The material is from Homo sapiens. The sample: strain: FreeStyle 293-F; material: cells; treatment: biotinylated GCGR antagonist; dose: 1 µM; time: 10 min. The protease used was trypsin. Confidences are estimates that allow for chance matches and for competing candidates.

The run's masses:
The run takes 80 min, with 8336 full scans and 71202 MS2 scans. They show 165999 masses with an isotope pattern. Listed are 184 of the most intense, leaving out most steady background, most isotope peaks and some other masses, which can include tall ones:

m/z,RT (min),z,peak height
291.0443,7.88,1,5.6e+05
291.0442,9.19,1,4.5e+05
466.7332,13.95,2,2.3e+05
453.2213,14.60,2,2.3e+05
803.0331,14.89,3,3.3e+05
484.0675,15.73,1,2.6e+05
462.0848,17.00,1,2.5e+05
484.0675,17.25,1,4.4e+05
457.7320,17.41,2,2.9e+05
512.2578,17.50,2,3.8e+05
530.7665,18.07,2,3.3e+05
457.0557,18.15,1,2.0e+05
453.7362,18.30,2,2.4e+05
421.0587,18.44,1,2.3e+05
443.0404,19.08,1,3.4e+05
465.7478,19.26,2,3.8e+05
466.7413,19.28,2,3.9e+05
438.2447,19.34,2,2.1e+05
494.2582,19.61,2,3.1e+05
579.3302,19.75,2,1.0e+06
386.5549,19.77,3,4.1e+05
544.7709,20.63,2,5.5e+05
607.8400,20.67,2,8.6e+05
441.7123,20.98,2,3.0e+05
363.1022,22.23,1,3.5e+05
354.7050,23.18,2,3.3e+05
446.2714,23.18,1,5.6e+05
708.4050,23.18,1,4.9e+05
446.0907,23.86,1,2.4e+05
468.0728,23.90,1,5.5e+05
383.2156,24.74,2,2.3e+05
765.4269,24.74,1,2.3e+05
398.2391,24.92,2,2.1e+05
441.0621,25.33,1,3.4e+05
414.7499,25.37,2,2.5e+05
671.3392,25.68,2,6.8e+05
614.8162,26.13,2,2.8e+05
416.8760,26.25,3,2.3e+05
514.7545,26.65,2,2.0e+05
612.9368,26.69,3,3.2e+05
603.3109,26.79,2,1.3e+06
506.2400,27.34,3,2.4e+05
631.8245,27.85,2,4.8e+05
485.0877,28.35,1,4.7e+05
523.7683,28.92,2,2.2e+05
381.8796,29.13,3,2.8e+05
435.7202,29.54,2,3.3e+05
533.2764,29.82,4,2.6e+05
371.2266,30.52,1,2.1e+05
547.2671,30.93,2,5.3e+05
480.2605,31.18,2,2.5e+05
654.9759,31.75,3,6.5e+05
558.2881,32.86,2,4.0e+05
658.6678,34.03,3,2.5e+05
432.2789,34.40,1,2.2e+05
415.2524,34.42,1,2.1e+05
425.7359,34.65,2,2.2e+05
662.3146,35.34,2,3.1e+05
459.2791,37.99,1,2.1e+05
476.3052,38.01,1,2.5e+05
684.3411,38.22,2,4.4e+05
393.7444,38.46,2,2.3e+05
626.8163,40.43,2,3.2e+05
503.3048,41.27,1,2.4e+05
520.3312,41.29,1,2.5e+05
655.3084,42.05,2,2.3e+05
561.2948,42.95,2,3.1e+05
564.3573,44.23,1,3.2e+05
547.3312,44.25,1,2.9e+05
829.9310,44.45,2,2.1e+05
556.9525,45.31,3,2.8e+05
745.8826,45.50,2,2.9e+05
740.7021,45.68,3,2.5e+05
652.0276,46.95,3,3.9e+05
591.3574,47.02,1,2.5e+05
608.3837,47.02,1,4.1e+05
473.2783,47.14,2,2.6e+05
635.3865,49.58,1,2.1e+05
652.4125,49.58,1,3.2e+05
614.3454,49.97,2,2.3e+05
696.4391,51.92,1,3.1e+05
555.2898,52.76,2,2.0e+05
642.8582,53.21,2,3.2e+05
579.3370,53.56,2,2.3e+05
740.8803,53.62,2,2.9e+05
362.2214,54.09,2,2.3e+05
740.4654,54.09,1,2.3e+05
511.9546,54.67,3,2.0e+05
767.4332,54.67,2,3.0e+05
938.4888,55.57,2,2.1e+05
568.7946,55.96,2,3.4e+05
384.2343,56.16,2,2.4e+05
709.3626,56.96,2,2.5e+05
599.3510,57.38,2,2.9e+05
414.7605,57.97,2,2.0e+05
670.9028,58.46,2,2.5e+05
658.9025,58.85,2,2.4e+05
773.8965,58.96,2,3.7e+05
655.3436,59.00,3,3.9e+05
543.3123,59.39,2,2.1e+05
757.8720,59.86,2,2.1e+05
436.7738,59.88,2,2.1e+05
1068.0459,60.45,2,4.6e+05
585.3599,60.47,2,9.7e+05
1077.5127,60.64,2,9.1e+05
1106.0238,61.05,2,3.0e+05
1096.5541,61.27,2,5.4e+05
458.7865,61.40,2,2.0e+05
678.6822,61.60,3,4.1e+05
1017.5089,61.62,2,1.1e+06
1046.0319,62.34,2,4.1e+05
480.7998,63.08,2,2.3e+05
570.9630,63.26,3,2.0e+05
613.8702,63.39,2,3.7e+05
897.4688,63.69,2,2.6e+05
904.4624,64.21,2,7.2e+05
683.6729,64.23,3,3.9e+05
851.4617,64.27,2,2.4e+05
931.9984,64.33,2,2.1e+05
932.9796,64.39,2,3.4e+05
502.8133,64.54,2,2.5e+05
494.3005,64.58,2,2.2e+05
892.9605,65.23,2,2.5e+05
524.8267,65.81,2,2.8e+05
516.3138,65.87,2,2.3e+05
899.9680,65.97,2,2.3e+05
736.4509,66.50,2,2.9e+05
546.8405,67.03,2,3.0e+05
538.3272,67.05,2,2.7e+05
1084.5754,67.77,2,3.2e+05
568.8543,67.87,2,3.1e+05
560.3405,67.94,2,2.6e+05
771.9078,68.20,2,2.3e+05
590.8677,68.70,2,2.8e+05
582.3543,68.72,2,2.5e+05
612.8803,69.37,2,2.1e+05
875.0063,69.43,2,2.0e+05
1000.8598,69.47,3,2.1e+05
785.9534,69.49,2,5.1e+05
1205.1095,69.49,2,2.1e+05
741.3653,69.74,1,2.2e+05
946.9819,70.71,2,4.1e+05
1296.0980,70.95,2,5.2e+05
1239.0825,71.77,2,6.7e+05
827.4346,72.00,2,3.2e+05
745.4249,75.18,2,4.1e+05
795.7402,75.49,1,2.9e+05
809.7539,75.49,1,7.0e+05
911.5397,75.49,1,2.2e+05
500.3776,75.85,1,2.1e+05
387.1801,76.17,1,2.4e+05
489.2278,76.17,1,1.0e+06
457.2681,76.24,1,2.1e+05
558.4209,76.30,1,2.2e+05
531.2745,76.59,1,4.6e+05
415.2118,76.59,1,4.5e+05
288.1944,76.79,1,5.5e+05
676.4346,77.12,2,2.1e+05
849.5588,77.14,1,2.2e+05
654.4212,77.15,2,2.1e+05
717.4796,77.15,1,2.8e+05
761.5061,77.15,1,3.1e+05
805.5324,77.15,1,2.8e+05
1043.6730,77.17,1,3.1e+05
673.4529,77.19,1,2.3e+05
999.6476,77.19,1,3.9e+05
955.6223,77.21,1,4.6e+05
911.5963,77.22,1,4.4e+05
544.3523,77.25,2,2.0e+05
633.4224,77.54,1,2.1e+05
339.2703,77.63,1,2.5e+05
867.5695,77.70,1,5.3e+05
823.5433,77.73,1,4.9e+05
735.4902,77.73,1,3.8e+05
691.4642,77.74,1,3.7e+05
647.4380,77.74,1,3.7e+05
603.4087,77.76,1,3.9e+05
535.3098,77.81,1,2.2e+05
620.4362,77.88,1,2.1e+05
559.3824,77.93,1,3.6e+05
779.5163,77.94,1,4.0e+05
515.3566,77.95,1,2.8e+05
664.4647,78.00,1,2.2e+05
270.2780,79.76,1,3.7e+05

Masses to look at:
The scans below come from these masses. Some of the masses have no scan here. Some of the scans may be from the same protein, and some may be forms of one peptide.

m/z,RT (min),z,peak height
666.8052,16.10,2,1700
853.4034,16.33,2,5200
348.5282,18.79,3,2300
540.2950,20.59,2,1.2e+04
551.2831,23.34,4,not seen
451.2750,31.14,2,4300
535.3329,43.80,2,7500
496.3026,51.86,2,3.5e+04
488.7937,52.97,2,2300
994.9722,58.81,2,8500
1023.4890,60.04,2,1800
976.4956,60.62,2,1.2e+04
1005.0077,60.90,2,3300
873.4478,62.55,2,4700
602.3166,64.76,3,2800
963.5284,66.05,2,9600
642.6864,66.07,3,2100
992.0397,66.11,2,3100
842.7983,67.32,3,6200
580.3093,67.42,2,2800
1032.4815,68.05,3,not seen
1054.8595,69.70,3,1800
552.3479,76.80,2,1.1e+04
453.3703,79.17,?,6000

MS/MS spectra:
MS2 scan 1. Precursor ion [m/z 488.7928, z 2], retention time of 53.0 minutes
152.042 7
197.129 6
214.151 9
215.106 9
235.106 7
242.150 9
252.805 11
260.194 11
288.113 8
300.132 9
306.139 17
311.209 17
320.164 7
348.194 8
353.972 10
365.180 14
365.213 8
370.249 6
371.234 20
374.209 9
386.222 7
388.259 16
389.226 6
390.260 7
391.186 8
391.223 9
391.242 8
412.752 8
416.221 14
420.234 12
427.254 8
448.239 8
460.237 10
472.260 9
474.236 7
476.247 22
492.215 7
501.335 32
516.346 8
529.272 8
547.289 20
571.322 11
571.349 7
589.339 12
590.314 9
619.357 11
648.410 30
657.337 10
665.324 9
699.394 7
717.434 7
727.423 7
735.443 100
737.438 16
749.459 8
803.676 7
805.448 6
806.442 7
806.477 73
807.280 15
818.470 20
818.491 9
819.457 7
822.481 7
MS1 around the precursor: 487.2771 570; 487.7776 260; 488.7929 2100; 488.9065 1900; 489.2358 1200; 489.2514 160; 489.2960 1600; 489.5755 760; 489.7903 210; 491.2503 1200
Suggested sequence: (cam)-IASFLQLK
Chance of being right: 85%
Other contenders: anything else, 15%
Peak identities: y2 = 260.194, y3 = 388.259, y4 = 501.335, y5 = 648.410, y6 = 735.443, y7 = 806.477, b2 = 242.150, b4 = 476.247, b5 = 589.339, y3-NH3 = 371.234, y6-H2O = 717.434, b5-H2O = 571.322, b6-H2O = 699.394, a2 = 214.151, internal SF = 235.106, internal SFL = 348.194

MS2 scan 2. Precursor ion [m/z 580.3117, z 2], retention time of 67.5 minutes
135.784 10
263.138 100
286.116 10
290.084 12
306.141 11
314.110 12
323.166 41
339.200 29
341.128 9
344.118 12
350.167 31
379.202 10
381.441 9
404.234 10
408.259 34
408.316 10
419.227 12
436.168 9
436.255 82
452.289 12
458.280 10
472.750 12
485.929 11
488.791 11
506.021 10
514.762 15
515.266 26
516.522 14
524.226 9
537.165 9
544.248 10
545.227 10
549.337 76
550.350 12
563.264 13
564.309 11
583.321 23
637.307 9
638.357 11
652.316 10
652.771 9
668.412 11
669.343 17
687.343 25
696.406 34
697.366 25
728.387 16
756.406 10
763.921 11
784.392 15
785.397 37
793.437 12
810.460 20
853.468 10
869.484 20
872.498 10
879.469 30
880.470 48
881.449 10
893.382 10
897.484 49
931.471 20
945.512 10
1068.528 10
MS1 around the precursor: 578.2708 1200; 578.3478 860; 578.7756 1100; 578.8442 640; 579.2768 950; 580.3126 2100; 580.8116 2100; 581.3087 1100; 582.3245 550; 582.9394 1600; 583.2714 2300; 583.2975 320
Suggested sequence: LPPQIFNSPF
Chance of being right: 99%
Peak identities: y2 = 263.138, y3 = 350.167, b4 = 436.255, b5 = 549.337, b6 = 696.406, b7 = 810.460, b8 = 897.484, y8-H2O = 931.471, b4-NH3 = 419.227, b8-H2O = 879.469, a4 = 408.259, a6 = 668.412, a8 = 869.484, internal PQI = 339.200, internal PPQIF = 583.321, internal PQIFNS = 687.343, internal PPQIFN = 697.366

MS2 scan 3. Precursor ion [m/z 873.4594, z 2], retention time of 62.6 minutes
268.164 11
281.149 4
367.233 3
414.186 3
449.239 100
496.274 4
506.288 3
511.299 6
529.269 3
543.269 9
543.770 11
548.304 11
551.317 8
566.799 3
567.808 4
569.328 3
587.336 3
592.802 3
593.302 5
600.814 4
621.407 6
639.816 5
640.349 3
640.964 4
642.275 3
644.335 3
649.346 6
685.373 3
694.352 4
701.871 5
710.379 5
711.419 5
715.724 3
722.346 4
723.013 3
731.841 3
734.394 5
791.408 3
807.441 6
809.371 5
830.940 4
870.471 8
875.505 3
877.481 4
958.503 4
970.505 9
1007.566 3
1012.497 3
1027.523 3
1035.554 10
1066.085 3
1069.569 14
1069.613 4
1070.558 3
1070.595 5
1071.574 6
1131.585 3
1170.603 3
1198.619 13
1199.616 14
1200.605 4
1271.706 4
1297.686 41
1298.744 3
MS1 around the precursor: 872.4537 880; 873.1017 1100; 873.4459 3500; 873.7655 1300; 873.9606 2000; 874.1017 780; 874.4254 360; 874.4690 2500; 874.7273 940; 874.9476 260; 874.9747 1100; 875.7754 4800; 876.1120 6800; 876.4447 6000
Suggested sequence: IDPHTGTSILYVPAVY
Chance of being right: 85%
Other contenders: anything else, 15%
Peak identities: y2 = 281.149, y4 = 449.239, y5 = 548.304, b7 = 722.346, b8 = 809.371, b10 = 1035.554, b11 = 1198.619, b12 = 1297.686, b12^2+ = 649.346, y13-H2O^2+ = 701.871, b12-H2O^2+ = 640.349, a7 = 694.352, internal VPA = 268.164, internal VPAV = 367.233, b11 isotope = 1199.616

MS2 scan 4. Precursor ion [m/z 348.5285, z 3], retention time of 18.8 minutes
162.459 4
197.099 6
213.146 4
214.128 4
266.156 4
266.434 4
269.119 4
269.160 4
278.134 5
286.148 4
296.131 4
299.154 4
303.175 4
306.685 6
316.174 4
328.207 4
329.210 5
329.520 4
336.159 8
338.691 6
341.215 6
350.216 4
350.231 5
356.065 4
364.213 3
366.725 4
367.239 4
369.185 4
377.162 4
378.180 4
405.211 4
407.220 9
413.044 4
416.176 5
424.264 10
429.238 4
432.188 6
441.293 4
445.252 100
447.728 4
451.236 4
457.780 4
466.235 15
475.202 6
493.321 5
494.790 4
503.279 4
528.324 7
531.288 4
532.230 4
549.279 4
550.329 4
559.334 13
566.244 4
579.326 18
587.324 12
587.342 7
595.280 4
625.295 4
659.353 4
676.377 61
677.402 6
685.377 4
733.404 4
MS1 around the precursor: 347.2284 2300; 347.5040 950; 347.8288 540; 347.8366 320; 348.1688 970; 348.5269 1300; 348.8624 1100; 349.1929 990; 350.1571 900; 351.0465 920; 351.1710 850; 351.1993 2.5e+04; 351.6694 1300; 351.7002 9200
Suggested sequence: GPGRPLYQR
Chance of being right: 99%
Peak identities: y2 = 303.175, y3 = 466.235, y4 = 579.326, y5 = 676.377, y5^2+ = 338.691, y7^2+ = 445.252, y8^3+ = 329.520, y2-NH3 = 286.148, y5-NH3 = 659.353, internal GR = 214.128, internal LYQ = 405.211, internal GRPL = 424.264

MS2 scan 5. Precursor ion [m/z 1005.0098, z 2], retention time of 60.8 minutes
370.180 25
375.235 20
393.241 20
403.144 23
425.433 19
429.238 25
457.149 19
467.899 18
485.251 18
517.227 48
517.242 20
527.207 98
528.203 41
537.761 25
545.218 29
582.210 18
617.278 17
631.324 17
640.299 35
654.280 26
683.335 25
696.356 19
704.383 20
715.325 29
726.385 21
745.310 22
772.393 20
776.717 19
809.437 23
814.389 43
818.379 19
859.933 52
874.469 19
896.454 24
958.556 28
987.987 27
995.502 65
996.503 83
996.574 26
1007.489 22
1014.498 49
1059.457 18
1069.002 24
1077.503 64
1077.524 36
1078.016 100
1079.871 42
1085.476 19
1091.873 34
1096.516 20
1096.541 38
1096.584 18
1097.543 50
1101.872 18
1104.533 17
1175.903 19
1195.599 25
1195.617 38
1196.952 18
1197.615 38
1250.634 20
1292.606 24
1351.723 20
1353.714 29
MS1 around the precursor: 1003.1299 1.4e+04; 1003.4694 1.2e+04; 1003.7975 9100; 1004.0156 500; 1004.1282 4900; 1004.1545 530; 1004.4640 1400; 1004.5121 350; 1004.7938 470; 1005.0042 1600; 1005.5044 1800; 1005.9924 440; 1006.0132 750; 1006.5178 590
Suggested sequence: (cam)-LDDGSIGVVTPYADQVFR
Chance of being right: 35%
Other contenders: anything else, 65%
Peak identities: y8 = 995.502, y9 = 1096.541, y10 = 1195.617, y12 = 1351.723, b5 = 545.218, b7 = 715.325, b8 = 814.389, b10 = 1014.498, b5-H2O = 527.207, b6-H2O = 640.299, a5 = 517.227, p-NH3^2+ = 996.503, y9 isotope = 1097.543

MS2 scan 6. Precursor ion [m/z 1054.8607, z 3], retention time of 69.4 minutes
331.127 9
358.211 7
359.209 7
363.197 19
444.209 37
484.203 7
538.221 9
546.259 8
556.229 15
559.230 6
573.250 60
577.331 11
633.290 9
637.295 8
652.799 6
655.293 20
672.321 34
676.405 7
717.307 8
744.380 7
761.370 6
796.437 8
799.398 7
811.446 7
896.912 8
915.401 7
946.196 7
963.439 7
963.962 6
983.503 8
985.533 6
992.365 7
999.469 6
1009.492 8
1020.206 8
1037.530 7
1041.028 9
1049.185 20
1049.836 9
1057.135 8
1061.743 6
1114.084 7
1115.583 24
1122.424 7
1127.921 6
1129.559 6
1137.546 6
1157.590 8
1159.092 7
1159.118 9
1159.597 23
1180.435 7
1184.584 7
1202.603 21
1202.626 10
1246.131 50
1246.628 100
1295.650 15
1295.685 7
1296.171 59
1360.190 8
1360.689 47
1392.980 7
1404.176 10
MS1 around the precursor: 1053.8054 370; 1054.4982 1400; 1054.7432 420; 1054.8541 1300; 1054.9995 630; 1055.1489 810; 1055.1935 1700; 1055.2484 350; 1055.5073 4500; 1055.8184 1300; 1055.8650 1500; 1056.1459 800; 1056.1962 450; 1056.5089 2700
Suggested sequence: SENLEVSSSFNYSVLQHLGQFPPLMPNK
Chance of being right: 90%
Peak identities: y3 = 358.211, y7 = 796.437, y19^2+ = 1115.583, y20^2+ = 1159.092, y21^2+ = 1202.603, y22^2+ = 1246.131, y23^2+ = 1295.650, y24^2+ = 1360.190, b3 = 331.127, b4 = 444.209, b5 = 573.250, b6 = 672.321, b5-NH3 = 556.229, b6-NH3 = 655.293, b9-H2O = 915.401, b18-NH3^2+ = 1009.492, p-NH3^3+ = 1049.185, y22^2+ isotope = 1246.628

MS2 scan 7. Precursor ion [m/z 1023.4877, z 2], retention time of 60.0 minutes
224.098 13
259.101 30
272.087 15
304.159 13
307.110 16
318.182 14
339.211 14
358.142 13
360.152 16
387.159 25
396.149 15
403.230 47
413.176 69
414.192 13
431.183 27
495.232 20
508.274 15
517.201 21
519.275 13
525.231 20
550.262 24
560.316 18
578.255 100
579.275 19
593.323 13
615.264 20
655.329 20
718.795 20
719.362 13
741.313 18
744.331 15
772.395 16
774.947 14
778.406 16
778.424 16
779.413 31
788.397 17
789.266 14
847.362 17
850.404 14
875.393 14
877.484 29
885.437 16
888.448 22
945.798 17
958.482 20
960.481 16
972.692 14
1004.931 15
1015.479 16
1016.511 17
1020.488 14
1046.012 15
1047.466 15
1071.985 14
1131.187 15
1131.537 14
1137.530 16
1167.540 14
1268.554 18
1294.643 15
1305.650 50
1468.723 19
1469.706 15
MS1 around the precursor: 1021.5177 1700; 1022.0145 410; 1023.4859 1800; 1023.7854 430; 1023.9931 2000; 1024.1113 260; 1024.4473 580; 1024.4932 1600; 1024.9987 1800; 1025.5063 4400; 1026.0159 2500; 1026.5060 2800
Suggested sequence: (cam)-NSTAFYNNAEVFEVVER
Chance of being right: 75%
Other contenders: anything else, 25%
Peak identities: y2 = 304.159, y3 = 403.230, y6 = 778.406, y7 = 877.484, y11 = 1305.650, y12 = 1468.723, b2 = 259.101, b3 = 360.152, b4 = 431.183, b5 = 578.255, b6 = 741.313, b11 = 1268.554, y15-H2O^2+ = 885.437, b4-H2O = 413.176, a5 = 550.262

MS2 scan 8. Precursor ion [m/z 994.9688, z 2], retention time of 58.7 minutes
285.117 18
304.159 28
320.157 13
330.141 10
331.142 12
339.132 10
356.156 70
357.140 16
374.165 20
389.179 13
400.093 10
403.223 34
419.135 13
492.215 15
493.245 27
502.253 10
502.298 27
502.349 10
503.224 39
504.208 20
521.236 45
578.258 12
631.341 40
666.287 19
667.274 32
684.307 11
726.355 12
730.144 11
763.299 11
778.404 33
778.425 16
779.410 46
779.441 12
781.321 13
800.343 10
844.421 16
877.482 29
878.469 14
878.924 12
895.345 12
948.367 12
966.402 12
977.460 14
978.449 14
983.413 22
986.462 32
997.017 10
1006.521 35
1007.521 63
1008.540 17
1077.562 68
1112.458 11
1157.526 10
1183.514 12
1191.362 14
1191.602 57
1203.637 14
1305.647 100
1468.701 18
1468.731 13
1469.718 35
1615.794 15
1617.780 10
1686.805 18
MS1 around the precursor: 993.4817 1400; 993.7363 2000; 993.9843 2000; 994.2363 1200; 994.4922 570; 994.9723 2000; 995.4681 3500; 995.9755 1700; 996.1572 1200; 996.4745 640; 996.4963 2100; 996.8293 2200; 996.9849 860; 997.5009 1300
Suggested sequence: NSTAFYNNAEVFEVVER
Chance of being right: 99%
Peak identities: y2 = 304.159, y3 = 403.223, y4 = 502.298, y5 = 631.341, y6 = 778.404, y7 = 877.482, y8 = 1006.521, y9 = 1077.562, y10 = 1191.602, y11 = 1305.647, y12 = 1468.701, y13 = 1615.794, y14 = 1686.805, b4 = 374.165, b5 = 521.236, b6 = 684.307, b9 = 983.413, b10 = 1112.458, y12-NH3^2+ = 726.355, b3-H2O = 285.117, b4-H2O = 356.156, b4-NH3 = 357.140, b5-H2O = 503.224, b5-NH3 = 504.208, b6-H2O = 666.287, b6-NH3 = 667.274, b7-NH3 = 781.321, b8-NH3 = 895.345, b9-NH3 = 966.402, p-NH3^2+ = 986.462

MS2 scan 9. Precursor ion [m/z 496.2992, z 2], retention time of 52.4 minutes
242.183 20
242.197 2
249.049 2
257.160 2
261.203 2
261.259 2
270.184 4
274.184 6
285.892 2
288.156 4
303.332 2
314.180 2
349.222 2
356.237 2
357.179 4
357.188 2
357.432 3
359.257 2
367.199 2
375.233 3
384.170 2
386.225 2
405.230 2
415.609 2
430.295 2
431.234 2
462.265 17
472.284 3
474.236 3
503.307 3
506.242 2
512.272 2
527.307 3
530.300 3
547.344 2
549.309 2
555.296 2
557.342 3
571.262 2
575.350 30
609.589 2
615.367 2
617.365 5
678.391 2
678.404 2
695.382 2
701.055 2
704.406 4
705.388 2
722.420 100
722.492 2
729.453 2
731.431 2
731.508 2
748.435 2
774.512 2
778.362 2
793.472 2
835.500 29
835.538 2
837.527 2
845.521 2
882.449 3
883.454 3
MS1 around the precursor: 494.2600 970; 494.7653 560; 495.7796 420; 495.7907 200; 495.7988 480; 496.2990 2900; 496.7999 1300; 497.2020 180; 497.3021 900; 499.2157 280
Suggested sequence: (cam)-VLFLSTVR
Chance of being right: 90%
Peak identities: y2 = 274.184, y3 = 375.233, y4 = 462.265, y5 = 575.350, y6 = 722.420, y7 = 835.500, b2 = 270.184, b5 = 617.365, y2-NH3 = 257.160, y5-H2O = 557.342, y6-H2O = 704.406, y6-NH3 = 705.388, a2 = 242.183, internal STV = 288.156

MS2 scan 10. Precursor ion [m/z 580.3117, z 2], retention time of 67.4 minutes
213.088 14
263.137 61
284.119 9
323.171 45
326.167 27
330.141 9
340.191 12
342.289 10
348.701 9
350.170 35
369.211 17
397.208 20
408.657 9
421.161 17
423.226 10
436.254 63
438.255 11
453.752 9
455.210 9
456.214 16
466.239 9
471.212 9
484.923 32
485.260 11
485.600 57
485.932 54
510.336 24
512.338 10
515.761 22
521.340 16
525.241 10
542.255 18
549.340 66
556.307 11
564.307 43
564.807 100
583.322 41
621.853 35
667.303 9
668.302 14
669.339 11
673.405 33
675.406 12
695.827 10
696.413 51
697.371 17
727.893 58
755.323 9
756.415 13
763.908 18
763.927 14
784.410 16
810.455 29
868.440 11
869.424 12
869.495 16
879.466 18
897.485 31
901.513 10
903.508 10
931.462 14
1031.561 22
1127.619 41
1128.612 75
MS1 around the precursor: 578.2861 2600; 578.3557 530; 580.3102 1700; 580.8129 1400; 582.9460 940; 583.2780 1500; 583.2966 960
Same precursor as scan 2 and at about the same time. Recurring here: that scan's b4, b5, b6, b7, b8, y2 and y3.
Suggested sequence: LPPQIFNSPF
Chance of being right: 99%
Peak identities: y2 = 263.137, y3 = 350.170, b4 = 436.254, b5 = 549.340, b6 = 696.413, b7 = 810.455, b8 = 897.485, y8-H2O = 931.462, b8-H2O = 879.466, internal PPQ = 323.171, internal PPQIF = 583.322, internal PPQIFN = 697.371

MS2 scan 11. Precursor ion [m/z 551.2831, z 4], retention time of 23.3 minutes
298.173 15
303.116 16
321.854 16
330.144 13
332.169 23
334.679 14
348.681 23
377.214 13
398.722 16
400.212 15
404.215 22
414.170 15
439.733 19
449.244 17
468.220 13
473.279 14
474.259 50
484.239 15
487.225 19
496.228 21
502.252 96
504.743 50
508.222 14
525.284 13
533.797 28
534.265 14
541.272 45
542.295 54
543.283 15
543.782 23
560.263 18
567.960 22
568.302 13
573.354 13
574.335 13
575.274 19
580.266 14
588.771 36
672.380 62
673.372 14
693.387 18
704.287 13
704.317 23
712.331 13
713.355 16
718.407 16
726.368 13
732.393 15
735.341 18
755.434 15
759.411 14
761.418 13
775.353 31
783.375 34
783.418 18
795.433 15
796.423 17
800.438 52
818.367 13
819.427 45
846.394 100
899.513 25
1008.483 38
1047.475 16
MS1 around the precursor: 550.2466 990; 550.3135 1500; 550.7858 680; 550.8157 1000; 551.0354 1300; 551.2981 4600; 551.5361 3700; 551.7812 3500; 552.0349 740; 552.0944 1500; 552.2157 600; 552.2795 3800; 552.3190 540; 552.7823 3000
Suggested sequence: GLGHHPPVTIGQPQNQHQEK
Chance of being right: 90%
Peak identities: y3 = 404.215, y4 = 541.272, y6 = 783.375, y8 = 1008.483, y8^2+ = 504.743, b5 = 502.252, b7^2+ = 348.681, b8 = 795.433, b11^2+ = 533.797, y8-NH3^2+ = 496.228, y9-NH3^2+ = 560.263, y10-NH3^2+ = 588.771, b5-H2O = 484.239, b9-H2O^2+ = 439.733, a5 = 474.259, internal HPP = 332.169, internal QPQN = 468.220

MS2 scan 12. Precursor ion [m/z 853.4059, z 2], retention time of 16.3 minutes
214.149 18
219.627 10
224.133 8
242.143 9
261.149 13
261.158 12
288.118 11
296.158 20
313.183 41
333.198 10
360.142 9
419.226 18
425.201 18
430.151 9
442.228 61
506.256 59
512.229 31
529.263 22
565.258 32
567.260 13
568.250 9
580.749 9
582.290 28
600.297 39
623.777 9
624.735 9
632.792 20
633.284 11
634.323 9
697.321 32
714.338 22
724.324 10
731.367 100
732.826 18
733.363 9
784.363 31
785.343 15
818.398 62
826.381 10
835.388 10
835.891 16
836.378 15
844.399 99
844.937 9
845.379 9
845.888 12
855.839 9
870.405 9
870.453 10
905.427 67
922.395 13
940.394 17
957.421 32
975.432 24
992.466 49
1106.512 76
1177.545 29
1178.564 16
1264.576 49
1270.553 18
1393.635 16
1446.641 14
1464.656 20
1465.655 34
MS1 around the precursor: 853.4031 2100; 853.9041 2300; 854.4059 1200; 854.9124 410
Suggested sequence: QIAESANSSSPQSSAGGK
Chance of being right: 99%
Peak identities: y3 = 261.158, y5 = 419.226, y6 = 506.256, y7 = 634.323, y8 = 731.367, y9 = 818.398, y10 = 905.427, y11 = 992.466, y12 = 1106.512, y13 = 1177.545, y14 = 1264.576, y14^2+ = 632.792, y15 = 1393.635, y15^2+ = 697.321, y16 = 1464.656, y16^2+ = 732.826, b3 = 313.183, b4 = 442.228, b5 = 529.263, b6 = 600.297, b7 = 714.338, b10 = 975.432, y14-H2O^2+ = 623.777, y16-H2O = 1446.641, y16-NH3^2+ = 724.324, b3-NH3 = 296.158, b4-NH3 = 425.201, b5-NH3 = 512.229, b6-H2O = 582.290, b8-NH3 = 784.363, b9-H2O = 870.405, b10-H2O = 957.421, b13-NH3 = 1270.553, p-H2O^2+ = 844.399, internal AES = 288.118, y16 isotope = 1465.655

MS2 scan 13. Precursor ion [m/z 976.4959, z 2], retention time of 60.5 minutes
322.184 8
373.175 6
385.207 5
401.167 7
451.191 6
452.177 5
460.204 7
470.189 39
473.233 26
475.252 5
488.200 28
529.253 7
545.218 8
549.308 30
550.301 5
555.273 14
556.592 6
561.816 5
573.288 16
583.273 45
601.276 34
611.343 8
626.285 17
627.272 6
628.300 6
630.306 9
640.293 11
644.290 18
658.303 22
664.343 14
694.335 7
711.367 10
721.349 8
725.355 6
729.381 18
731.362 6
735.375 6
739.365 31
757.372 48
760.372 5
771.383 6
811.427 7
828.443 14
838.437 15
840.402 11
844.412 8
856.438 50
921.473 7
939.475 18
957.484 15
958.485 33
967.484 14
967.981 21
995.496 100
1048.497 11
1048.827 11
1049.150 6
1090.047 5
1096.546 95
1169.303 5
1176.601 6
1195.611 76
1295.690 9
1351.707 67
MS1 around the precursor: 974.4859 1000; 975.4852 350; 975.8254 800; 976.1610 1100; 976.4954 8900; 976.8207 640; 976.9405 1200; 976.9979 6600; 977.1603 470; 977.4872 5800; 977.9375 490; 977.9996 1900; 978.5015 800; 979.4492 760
Suggested sequence: LDDGSIGVVTPYADQVFR
Chance of being right: 99%
Peak identities: y2 = 322.184, y4 = 549.308, y5 = 664.343, y6 = 735.375, y8 = 995.496, y9 = 1096.546, y10 = 1195.611, y12 = 1351.707, b4 = 401.167, b5 = 488.200, b6 = 601.276, b7 = 658.303, b8 = 757.372, b9 = 856.438, b10 = 957.484, b5-H2O = 470.189, b6-H2O = 583.273, b7-H2O = 640.293, b8-H2O = 739.365, b9-H2O = 838.437, b10-H2O = 939.475, a5 = 460.204, a6 = 573.288, a7 = 630.306, a8 = 729.381, a9 = 828.443, p-H2O^2+ = 967.484, p-NH3^2+ = 967.981

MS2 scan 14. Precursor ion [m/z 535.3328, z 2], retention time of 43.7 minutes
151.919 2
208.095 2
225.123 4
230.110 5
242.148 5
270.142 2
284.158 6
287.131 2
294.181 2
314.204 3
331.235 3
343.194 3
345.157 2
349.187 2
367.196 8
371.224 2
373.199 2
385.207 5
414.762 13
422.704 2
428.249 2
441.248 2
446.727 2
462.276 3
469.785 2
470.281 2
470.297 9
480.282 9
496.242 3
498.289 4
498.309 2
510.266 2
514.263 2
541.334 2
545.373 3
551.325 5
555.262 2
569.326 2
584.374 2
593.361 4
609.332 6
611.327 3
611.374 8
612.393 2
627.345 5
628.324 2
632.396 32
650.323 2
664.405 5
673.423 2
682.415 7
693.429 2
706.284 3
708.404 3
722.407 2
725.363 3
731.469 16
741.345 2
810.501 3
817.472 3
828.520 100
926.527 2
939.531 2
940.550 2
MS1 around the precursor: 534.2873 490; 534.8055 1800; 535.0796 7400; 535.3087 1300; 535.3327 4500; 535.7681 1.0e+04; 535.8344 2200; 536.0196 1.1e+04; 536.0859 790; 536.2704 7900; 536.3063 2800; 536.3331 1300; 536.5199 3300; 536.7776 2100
Suggested sequence: LQPVSTILAK
Chance of being right: 99%
Peak identities: y3 = 331.235, y5 = 545.373, y6 = 632.396, y7 = 731.469, y8 = 828.520, y8^2+ = 414.762, b2 = 242.148, y3-NH3 = 314.204, y8-H2O = 810.501, y9-H2O^2+ = 469.785, y9-NH3^2+ = 470.281, b2-NH3 = 225.123, b6-NH3 = 609.332, b7-NH3 = 722.407, internal PVS = 284.158, internal PVST = 385.207, internal PVSTI = 498.289, internal PVSTIL = 611.374

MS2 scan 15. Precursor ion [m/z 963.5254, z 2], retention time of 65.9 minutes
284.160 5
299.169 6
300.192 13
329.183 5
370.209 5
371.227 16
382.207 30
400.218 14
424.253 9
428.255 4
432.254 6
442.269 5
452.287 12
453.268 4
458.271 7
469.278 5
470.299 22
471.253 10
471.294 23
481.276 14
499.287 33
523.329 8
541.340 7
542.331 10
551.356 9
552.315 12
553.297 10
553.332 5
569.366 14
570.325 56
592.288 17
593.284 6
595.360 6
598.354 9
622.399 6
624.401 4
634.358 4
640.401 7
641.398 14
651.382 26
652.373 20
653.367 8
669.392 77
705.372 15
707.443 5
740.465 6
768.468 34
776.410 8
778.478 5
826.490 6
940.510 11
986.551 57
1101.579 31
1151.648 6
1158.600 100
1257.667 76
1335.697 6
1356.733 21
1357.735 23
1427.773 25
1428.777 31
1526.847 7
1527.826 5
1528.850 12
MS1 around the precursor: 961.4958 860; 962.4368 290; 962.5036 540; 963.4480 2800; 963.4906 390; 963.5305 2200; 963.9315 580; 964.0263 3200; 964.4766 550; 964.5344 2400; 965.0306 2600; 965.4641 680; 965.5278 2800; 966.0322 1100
Suggested sequence: AQSLVAVVGDPIALC(cam)SIGR
Chance of being right: 99%
Peak identities: y4 = 432.254, y5 = 592.288, y6 = 705.372, y7 = 776.410, y9 = 986.551, y10 = 1101.579, y11 = 1158.600, y12 = 1257.667, y13 = 1356.733, y14 = 1427.773, y15 = 1526.847, b4 = 400.218, b5 = 499.287, b6 = 570.325, b7 = 669.392, b8 = 768.468, b10 = 940.510, b4-H2O = 382.207, b5-H2O = 481.276, b6-H2O = 552.315, b6-NH3 = 553.297, b7-H2O = 651.382, b7-NH3 = 652.373, a5 = 471.294, a6 = 542.331, a7 = 641.398, a8 = 740.465, internal SLV = 300.192, internal QSL = 329.183, internal SLVA = 371.227, y13 isotope = 1357.735, y14 isotope = 1428.777

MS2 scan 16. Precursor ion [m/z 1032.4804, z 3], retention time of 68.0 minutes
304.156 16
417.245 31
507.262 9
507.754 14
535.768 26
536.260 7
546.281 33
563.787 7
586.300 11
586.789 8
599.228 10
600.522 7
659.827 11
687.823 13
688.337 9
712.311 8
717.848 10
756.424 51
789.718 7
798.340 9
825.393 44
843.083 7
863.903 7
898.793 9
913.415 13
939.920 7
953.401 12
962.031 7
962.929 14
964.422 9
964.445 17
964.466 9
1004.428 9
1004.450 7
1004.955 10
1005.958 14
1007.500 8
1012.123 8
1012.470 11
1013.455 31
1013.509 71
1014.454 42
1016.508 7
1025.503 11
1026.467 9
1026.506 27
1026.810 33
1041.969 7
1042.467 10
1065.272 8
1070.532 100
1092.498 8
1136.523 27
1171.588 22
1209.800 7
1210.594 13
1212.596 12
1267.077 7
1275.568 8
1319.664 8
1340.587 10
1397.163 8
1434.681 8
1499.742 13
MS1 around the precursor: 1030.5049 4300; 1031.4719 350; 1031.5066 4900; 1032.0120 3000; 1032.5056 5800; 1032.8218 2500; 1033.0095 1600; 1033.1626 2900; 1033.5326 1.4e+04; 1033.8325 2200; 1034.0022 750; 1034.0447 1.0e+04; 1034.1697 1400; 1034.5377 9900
Suggested sequence: HC(cam)TEALLSLGQYSMADFTGPC(cam)PLEIER
Chance of being right: 99%
Peak identities: y2 = 304.156, y3 = 417.245, y4 = 546.281, y6 = 756.424, y8 = 1013.509, y8^2+ = 507.262, y9 = 1070.532, y9^2+ = 535.768, y10 = 1171.588, y10^2+ = 586.300, y11^2+ = 659.827, y19^2+ = 1092.498, b5 = 599.228, b6 = 712.311, b7 = 825.393, b9 = 1025.503, b11 = 1210.594, b17^2+ = 962.929, b18^2+ = 1013.455, b19^2+ = 1041.969, b23^2+ = 1275.568, b9-H2O = 1007.500, b18-H2O^2+ = 1004.450, b18-NH3^2+ = 1004.955, b23-NH3^2+ = 1267.077, p-H2O^3+ = 1026.467, p-NH3^3+ = 1026.810, b19^2+ isotope = 1042.467

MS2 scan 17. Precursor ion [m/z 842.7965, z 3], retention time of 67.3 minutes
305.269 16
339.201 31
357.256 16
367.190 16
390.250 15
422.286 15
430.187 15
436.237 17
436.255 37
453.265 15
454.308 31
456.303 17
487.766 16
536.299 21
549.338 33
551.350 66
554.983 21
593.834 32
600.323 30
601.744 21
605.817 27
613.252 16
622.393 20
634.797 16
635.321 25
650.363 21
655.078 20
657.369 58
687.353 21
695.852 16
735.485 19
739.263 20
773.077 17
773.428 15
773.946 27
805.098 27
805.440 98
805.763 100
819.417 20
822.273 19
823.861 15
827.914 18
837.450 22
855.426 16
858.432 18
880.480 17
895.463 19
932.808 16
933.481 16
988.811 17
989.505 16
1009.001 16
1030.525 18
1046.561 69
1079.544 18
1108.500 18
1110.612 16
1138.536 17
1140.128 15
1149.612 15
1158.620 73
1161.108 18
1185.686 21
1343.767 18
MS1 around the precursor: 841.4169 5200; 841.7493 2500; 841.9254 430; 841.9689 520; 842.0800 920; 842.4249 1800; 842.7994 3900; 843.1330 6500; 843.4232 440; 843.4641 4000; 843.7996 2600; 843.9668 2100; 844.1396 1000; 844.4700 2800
Suggested sequence: LPPQIFNSPFSLPSEHLAPPPLK
Chance of being right: 90%
Peak identities: y3 = 357.256, y4 = 454.308, y5 = 551.350, y6 = 622.393, y7 = 735.485, y11 = 1185.686, y21^2+ = 1158.620, y22^3+ = 805.098, b4 = 436.255, b5 = 549.338, y10-NH3^2+ = 536.299, y21-H2O^2+ = 1149.612, internal PQI = 339.201

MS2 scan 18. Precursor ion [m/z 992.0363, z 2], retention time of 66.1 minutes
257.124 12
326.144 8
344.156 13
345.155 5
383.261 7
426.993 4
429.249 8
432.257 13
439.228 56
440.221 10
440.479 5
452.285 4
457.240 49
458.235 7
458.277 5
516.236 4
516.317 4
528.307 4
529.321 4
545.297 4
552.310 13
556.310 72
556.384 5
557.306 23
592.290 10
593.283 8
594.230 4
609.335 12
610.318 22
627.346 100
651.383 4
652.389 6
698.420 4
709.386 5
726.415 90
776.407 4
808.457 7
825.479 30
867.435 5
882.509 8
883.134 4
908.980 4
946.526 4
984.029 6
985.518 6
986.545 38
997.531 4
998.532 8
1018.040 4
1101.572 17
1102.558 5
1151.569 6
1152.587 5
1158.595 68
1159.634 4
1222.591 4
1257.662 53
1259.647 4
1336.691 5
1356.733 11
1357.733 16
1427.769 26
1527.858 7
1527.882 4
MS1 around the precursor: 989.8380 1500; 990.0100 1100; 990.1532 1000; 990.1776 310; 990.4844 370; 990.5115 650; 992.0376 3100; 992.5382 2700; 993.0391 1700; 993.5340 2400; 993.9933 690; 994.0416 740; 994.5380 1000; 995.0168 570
Against scan 15, this peptide measures about 57.02 Da heavier. Shared peaks include that scan's y5, y7, y9, y10, y11, y12, y13 and y14. Shifted by that mass: that scan's b4 to 457.240, b5 to 556.310, b6 to 627.346, b7 to 726.415, b8 to 825.479.
Suggested sequence: (cam)-AQSLVAVVGDPIALC(cam)SIGR
Chance of being right: 70%
Other contenders: anything else, 30%
Peak identities: y4 = 432.257, y5 = 592.290, y7 = 776.407, y9 = 986.545, y10 = 1101.572, y11 = 1158.595, y12 = 1257.662, y13 = 1356.733, y14 = 1427.769, b2 = 257.124, b3 = 344.156, b4 = 457.240, b5 = 556.310, b6 = 627.346, b7 = 726.415, b8 = 825.479, b9 = 882.509, b10 = 997.531, b3-H2O = 326.144, b4-H2O = 439.228, b6-H2O = 609.335, b6-NH3 = 610.318, b7-NH3 = 709.386, b8-NH3 = 808.457, a4 = 429.249, a7 = 698.420, y13 isotope = 1357.733

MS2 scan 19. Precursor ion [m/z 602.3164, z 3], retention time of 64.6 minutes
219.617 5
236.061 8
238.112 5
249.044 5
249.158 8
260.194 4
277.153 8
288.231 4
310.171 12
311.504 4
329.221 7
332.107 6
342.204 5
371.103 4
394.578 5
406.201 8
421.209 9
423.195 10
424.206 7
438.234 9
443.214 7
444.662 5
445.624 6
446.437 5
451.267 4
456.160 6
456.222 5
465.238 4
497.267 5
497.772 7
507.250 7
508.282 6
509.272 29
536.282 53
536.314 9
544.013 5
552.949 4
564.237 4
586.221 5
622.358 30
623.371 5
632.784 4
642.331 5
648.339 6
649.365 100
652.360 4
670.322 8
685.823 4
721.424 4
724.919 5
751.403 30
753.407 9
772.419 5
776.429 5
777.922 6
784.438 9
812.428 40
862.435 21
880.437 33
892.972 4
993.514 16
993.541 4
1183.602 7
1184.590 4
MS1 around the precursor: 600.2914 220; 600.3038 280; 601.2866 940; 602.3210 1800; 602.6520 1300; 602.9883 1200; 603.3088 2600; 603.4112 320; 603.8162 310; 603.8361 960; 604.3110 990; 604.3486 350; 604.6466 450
Suggested sequence: (cam)-LHDLLYIEEIAQYK
Chance of being right: 65%
Other contenders: LH(cam)DLLYIEEIAQYK, 5%; anything else, 30%
Peak identities, taking the likeliest candidate: y2 = 310.171, y3 = 438.234, y3^2+ = 219.617, y4 = 509.272, y5 = 622.358, y6 = 751.403, y7 = 880.437, y8 = 993.514, y8^2+ = 497.267, b3 = 423.195, b4 = 536.282, b5 = 649.365, b6 = 812.428, b9 = 1183.602, y3-NH3 = 421.209, y7-H2O = 862.435, a6 = 784.438, internal LY-CO = 249.158, internal LY = 277.153, internal DLL = 342.204, internal EEIA = 443.214

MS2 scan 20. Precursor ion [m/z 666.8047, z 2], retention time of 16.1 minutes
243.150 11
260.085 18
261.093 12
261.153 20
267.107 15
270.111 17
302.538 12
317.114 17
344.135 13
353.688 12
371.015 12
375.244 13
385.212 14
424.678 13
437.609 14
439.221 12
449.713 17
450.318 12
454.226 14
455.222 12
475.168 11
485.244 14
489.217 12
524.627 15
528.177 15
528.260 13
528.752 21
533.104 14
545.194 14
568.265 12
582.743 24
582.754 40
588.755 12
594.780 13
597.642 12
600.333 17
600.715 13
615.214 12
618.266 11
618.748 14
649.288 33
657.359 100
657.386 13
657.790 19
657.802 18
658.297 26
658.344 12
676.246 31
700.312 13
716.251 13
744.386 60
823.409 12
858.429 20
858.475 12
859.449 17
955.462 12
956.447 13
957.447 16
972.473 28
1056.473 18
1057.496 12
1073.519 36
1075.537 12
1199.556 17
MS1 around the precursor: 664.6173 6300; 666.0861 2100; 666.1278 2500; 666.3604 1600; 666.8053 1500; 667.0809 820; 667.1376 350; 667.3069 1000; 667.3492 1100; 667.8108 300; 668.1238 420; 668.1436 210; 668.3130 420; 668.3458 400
Suggested sequence: (cam)-SDTNNSGPEINK
Chance of being right: 75%
Other contenders: SD(cam)TNNSGPEINK, 10%; anything else, 15%
Peak identities, taking the likeliest candidate: y2 = 261.153, y5 = 600.333, y6 = 657.359, y7 = 744.386, y8 = 858.429, y9 = 972.473, y10 = 1073.519, y11^2+ = 594.780, b2 = 260.085, b6 = 676.246, y9-NH3 = 955.462, y10-H2O^2+ = 528.260, y10-NH3^2+ = 528.752, b7-NH3 = 716.251, p-H2O^2+ = 657.802, p-NH3^2+ = 658.297, internal PEIN = 454.226

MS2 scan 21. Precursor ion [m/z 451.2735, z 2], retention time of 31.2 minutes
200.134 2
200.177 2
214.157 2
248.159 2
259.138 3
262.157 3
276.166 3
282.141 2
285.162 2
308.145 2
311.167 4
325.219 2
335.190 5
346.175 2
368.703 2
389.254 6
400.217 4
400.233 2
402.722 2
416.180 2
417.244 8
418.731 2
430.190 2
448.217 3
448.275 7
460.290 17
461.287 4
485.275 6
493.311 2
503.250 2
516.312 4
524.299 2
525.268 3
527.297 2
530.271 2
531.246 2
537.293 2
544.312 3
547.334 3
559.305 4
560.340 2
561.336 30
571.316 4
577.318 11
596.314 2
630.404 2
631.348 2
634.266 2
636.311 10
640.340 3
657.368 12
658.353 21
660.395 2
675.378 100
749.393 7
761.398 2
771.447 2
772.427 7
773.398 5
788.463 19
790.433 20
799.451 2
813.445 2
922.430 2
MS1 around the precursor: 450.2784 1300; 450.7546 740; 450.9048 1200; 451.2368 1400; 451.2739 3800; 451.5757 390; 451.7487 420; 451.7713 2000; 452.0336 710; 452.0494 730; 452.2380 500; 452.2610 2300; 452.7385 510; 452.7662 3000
Suggested sequence: LLNTAITR
Chance of being right: 99%
Peak identities: y2 = 276.166, y3 = 389.254, y4 = 460.290, y5 = 561.336, y6 = 675.378, y7 = 788.463, y2-NH3 = 259.138, y5-NH3 = 544.312, y6-H2O = 657.368, y6-NH3 = 658.353, y7-NH3 = 771.447, internal LNTA = 400.217
Likely co-fragmented peptide: INVELSTK (2+, m/z 452.26): y2 = 248.159, y3 = 335.190, y4 = 448.275, y5 = 577.318, y7 = 790.433

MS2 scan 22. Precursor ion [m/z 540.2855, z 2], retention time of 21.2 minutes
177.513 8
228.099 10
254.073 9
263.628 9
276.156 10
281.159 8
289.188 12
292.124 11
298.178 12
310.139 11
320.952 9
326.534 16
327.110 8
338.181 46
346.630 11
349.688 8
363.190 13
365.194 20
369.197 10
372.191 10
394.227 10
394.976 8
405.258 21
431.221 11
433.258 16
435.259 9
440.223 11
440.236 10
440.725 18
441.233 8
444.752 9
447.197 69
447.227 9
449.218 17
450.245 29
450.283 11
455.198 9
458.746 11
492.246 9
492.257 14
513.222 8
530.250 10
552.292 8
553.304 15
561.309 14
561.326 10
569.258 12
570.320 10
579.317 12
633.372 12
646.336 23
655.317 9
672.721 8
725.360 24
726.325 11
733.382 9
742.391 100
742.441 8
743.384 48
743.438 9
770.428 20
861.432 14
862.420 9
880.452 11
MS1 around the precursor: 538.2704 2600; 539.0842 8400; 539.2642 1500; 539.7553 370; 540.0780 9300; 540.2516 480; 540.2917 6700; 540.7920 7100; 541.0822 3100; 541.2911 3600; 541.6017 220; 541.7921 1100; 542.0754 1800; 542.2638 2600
Suggested sequence: TVHPVVHQY
Chance of being right: 90%
Peak identities: y2 = 310.139, y3 = 447.197, y6 = 742.391, y7^2+ = 440.223, b3 = 338.181, b6 = 633.372, b7 = 770.428, y6-NH3 = 725.360, y7-NH3 = 862.420, b8-NH3^2+ = 441.233, internal VHQ = 365.194, internal PVVHQ = 561.309

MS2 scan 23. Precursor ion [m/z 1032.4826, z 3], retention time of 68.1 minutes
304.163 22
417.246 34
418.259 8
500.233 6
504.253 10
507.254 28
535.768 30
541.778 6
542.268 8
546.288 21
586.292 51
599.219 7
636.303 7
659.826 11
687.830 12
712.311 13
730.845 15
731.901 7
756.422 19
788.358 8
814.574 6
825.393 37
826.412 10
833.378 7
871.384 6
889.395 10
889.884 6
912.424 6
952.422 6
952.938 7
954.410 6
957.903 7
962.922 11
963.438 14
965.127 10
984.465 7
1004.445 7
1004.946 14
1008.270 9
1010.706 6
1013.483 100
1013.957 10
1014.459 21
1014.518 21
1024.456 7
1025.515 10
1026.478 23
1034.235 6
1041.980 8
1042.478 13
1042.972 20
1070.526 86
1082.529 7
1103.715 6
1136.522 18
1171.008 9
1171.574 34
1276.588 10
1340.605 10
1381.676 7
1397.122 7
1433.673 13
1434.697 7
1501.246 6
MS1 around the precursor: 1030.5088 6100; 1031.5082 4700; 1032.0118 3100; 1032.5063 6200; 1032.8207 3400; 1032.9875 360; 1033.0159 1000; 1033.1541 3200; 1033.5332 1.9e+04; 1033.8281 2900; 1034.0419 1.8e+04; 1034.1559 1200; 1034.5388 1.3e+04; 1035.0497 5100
The same precursor as scan 16 and at about the same time. The peaks in common include scan 16's y4, y6, y8^2+, y9, y9^2+, y10, y10^2+ and y11^2+.
Suggested sequence: HC(cam)TEALLSLGQYSMADFTGPC(cam)PLEIER
Chance of being right: 99%
Peak identities: y2 = 304.163, y3 = 417.246, y4 = 546.288, y6 = 756.422, y8^2+ = 507.254, y9 = 1070.526, y9^2+ = 535.768, y10 = 1171.574, y10^2+ = 586.292, y11^2+ = 659.826, y12 = 1433.673, b5 = 599.219, b6 = 712.311, b7 = 825.393, b8 = 912.424, b9 = 1025.515, b10 = 1082.529, b13^2+ = 730.845, b16^2+ = 889.395, b17^2+ = 962.922, b19^2+ = 1041.980, b9-H2O^2+ = 504.253, b17-NH3^2+ = 954.410, b18-H2O^2+ = 1004.445, b18-NH3^2+ = 1004.946, p-H2O^3+ = 1026.478, b19^2+ isotope = 1042.478, b19^2+ 2nd isotope = 1042.972

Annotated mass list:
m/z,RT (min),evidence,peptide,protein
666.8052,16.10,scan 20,(cam)-SDTNNSGPEINK (site uncertain),HELZ
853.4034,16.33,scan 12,QIAESANSSSPQSSAGGK,HELZ
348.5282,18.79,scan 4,GPGRPLYQR,HELZ
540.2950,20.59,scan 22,TVHPVVHQY,HELZ
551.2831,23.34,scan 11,GLGHHPPVTIGQPQNQHQEK,HELZ
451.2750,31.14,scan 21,LLNTAITR,HELZ
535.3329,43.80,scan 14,LQPVSTILAK,HELZ
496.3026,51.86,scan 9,(cam)-VLFLSTVR,HELZ
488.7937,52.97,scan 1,(cam)-IASFLQLK,HELZ
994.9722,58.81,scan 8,NSTAFYNNAEVFEVVER,HELZ
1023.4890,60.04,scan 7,(cam)-NSTAFYNNAEVFEVVER (uncertain),"HELZ, if the peptide is right"
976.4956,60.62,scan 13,LDDGSIGVVTPYADQVFR,HELZ
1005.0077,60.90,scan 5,(cam)-LDDGSIGVVTPYADQVFR (only a guess),"HELZ, if the peptide is right"
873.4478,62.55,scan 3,IDPHTGTSILYVPAVY,HELZ
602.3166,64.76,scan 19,(cam)-LHDLLYIEEIAQYK (uncertain),"HELZ, if the peptide is right"
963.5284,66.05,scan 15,AQSLVAVVGDPIALC(cam)SIGR,HELZ
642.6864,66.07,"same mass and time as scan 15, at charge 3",AQSLVAVVGDPIALC(cam)SIGR,HELZ
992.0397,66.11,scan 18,(cam)-AQSLVAVVGDPIALC(cam)SIGR (uncertain),"HELZ, if the peptide is right"
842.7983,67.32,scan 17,LPPQIFNSPFSLPSEHLAPPPLK,HELZ
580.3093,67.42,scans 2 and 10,LPPQIFNSPF,HELZ
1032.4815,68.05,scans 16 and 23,HC(cam)TEALLSLGQYSMADFTGPC(cam)PLEIER,HELZ
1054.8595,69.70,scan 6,SENLEVSSSFNYSVLQHLGQFPPLMPNK,HELZ
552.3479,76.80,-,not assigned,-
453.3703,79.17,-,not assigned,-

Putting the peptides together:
- Scans 1, 2, 3, 4, 6, 8, 9, 10, 11, 12, 13, 14, 15, 16, 17, 20, 21, 22 and 23: 17 peptides of Probable helicase with zinc finger domain (HELZ, P42694). These scans cover residues 28-54, 64-71, 108-117, 736-744, 914-930, 945-962, 990-997, 1033-1059, 1184-1199, 1252-1271, 1282-1293, 1653-1675, 1752-1760 and 1846-1891 of its 1942 residues. Scans 5, 7, 18 and 19 may belong here too.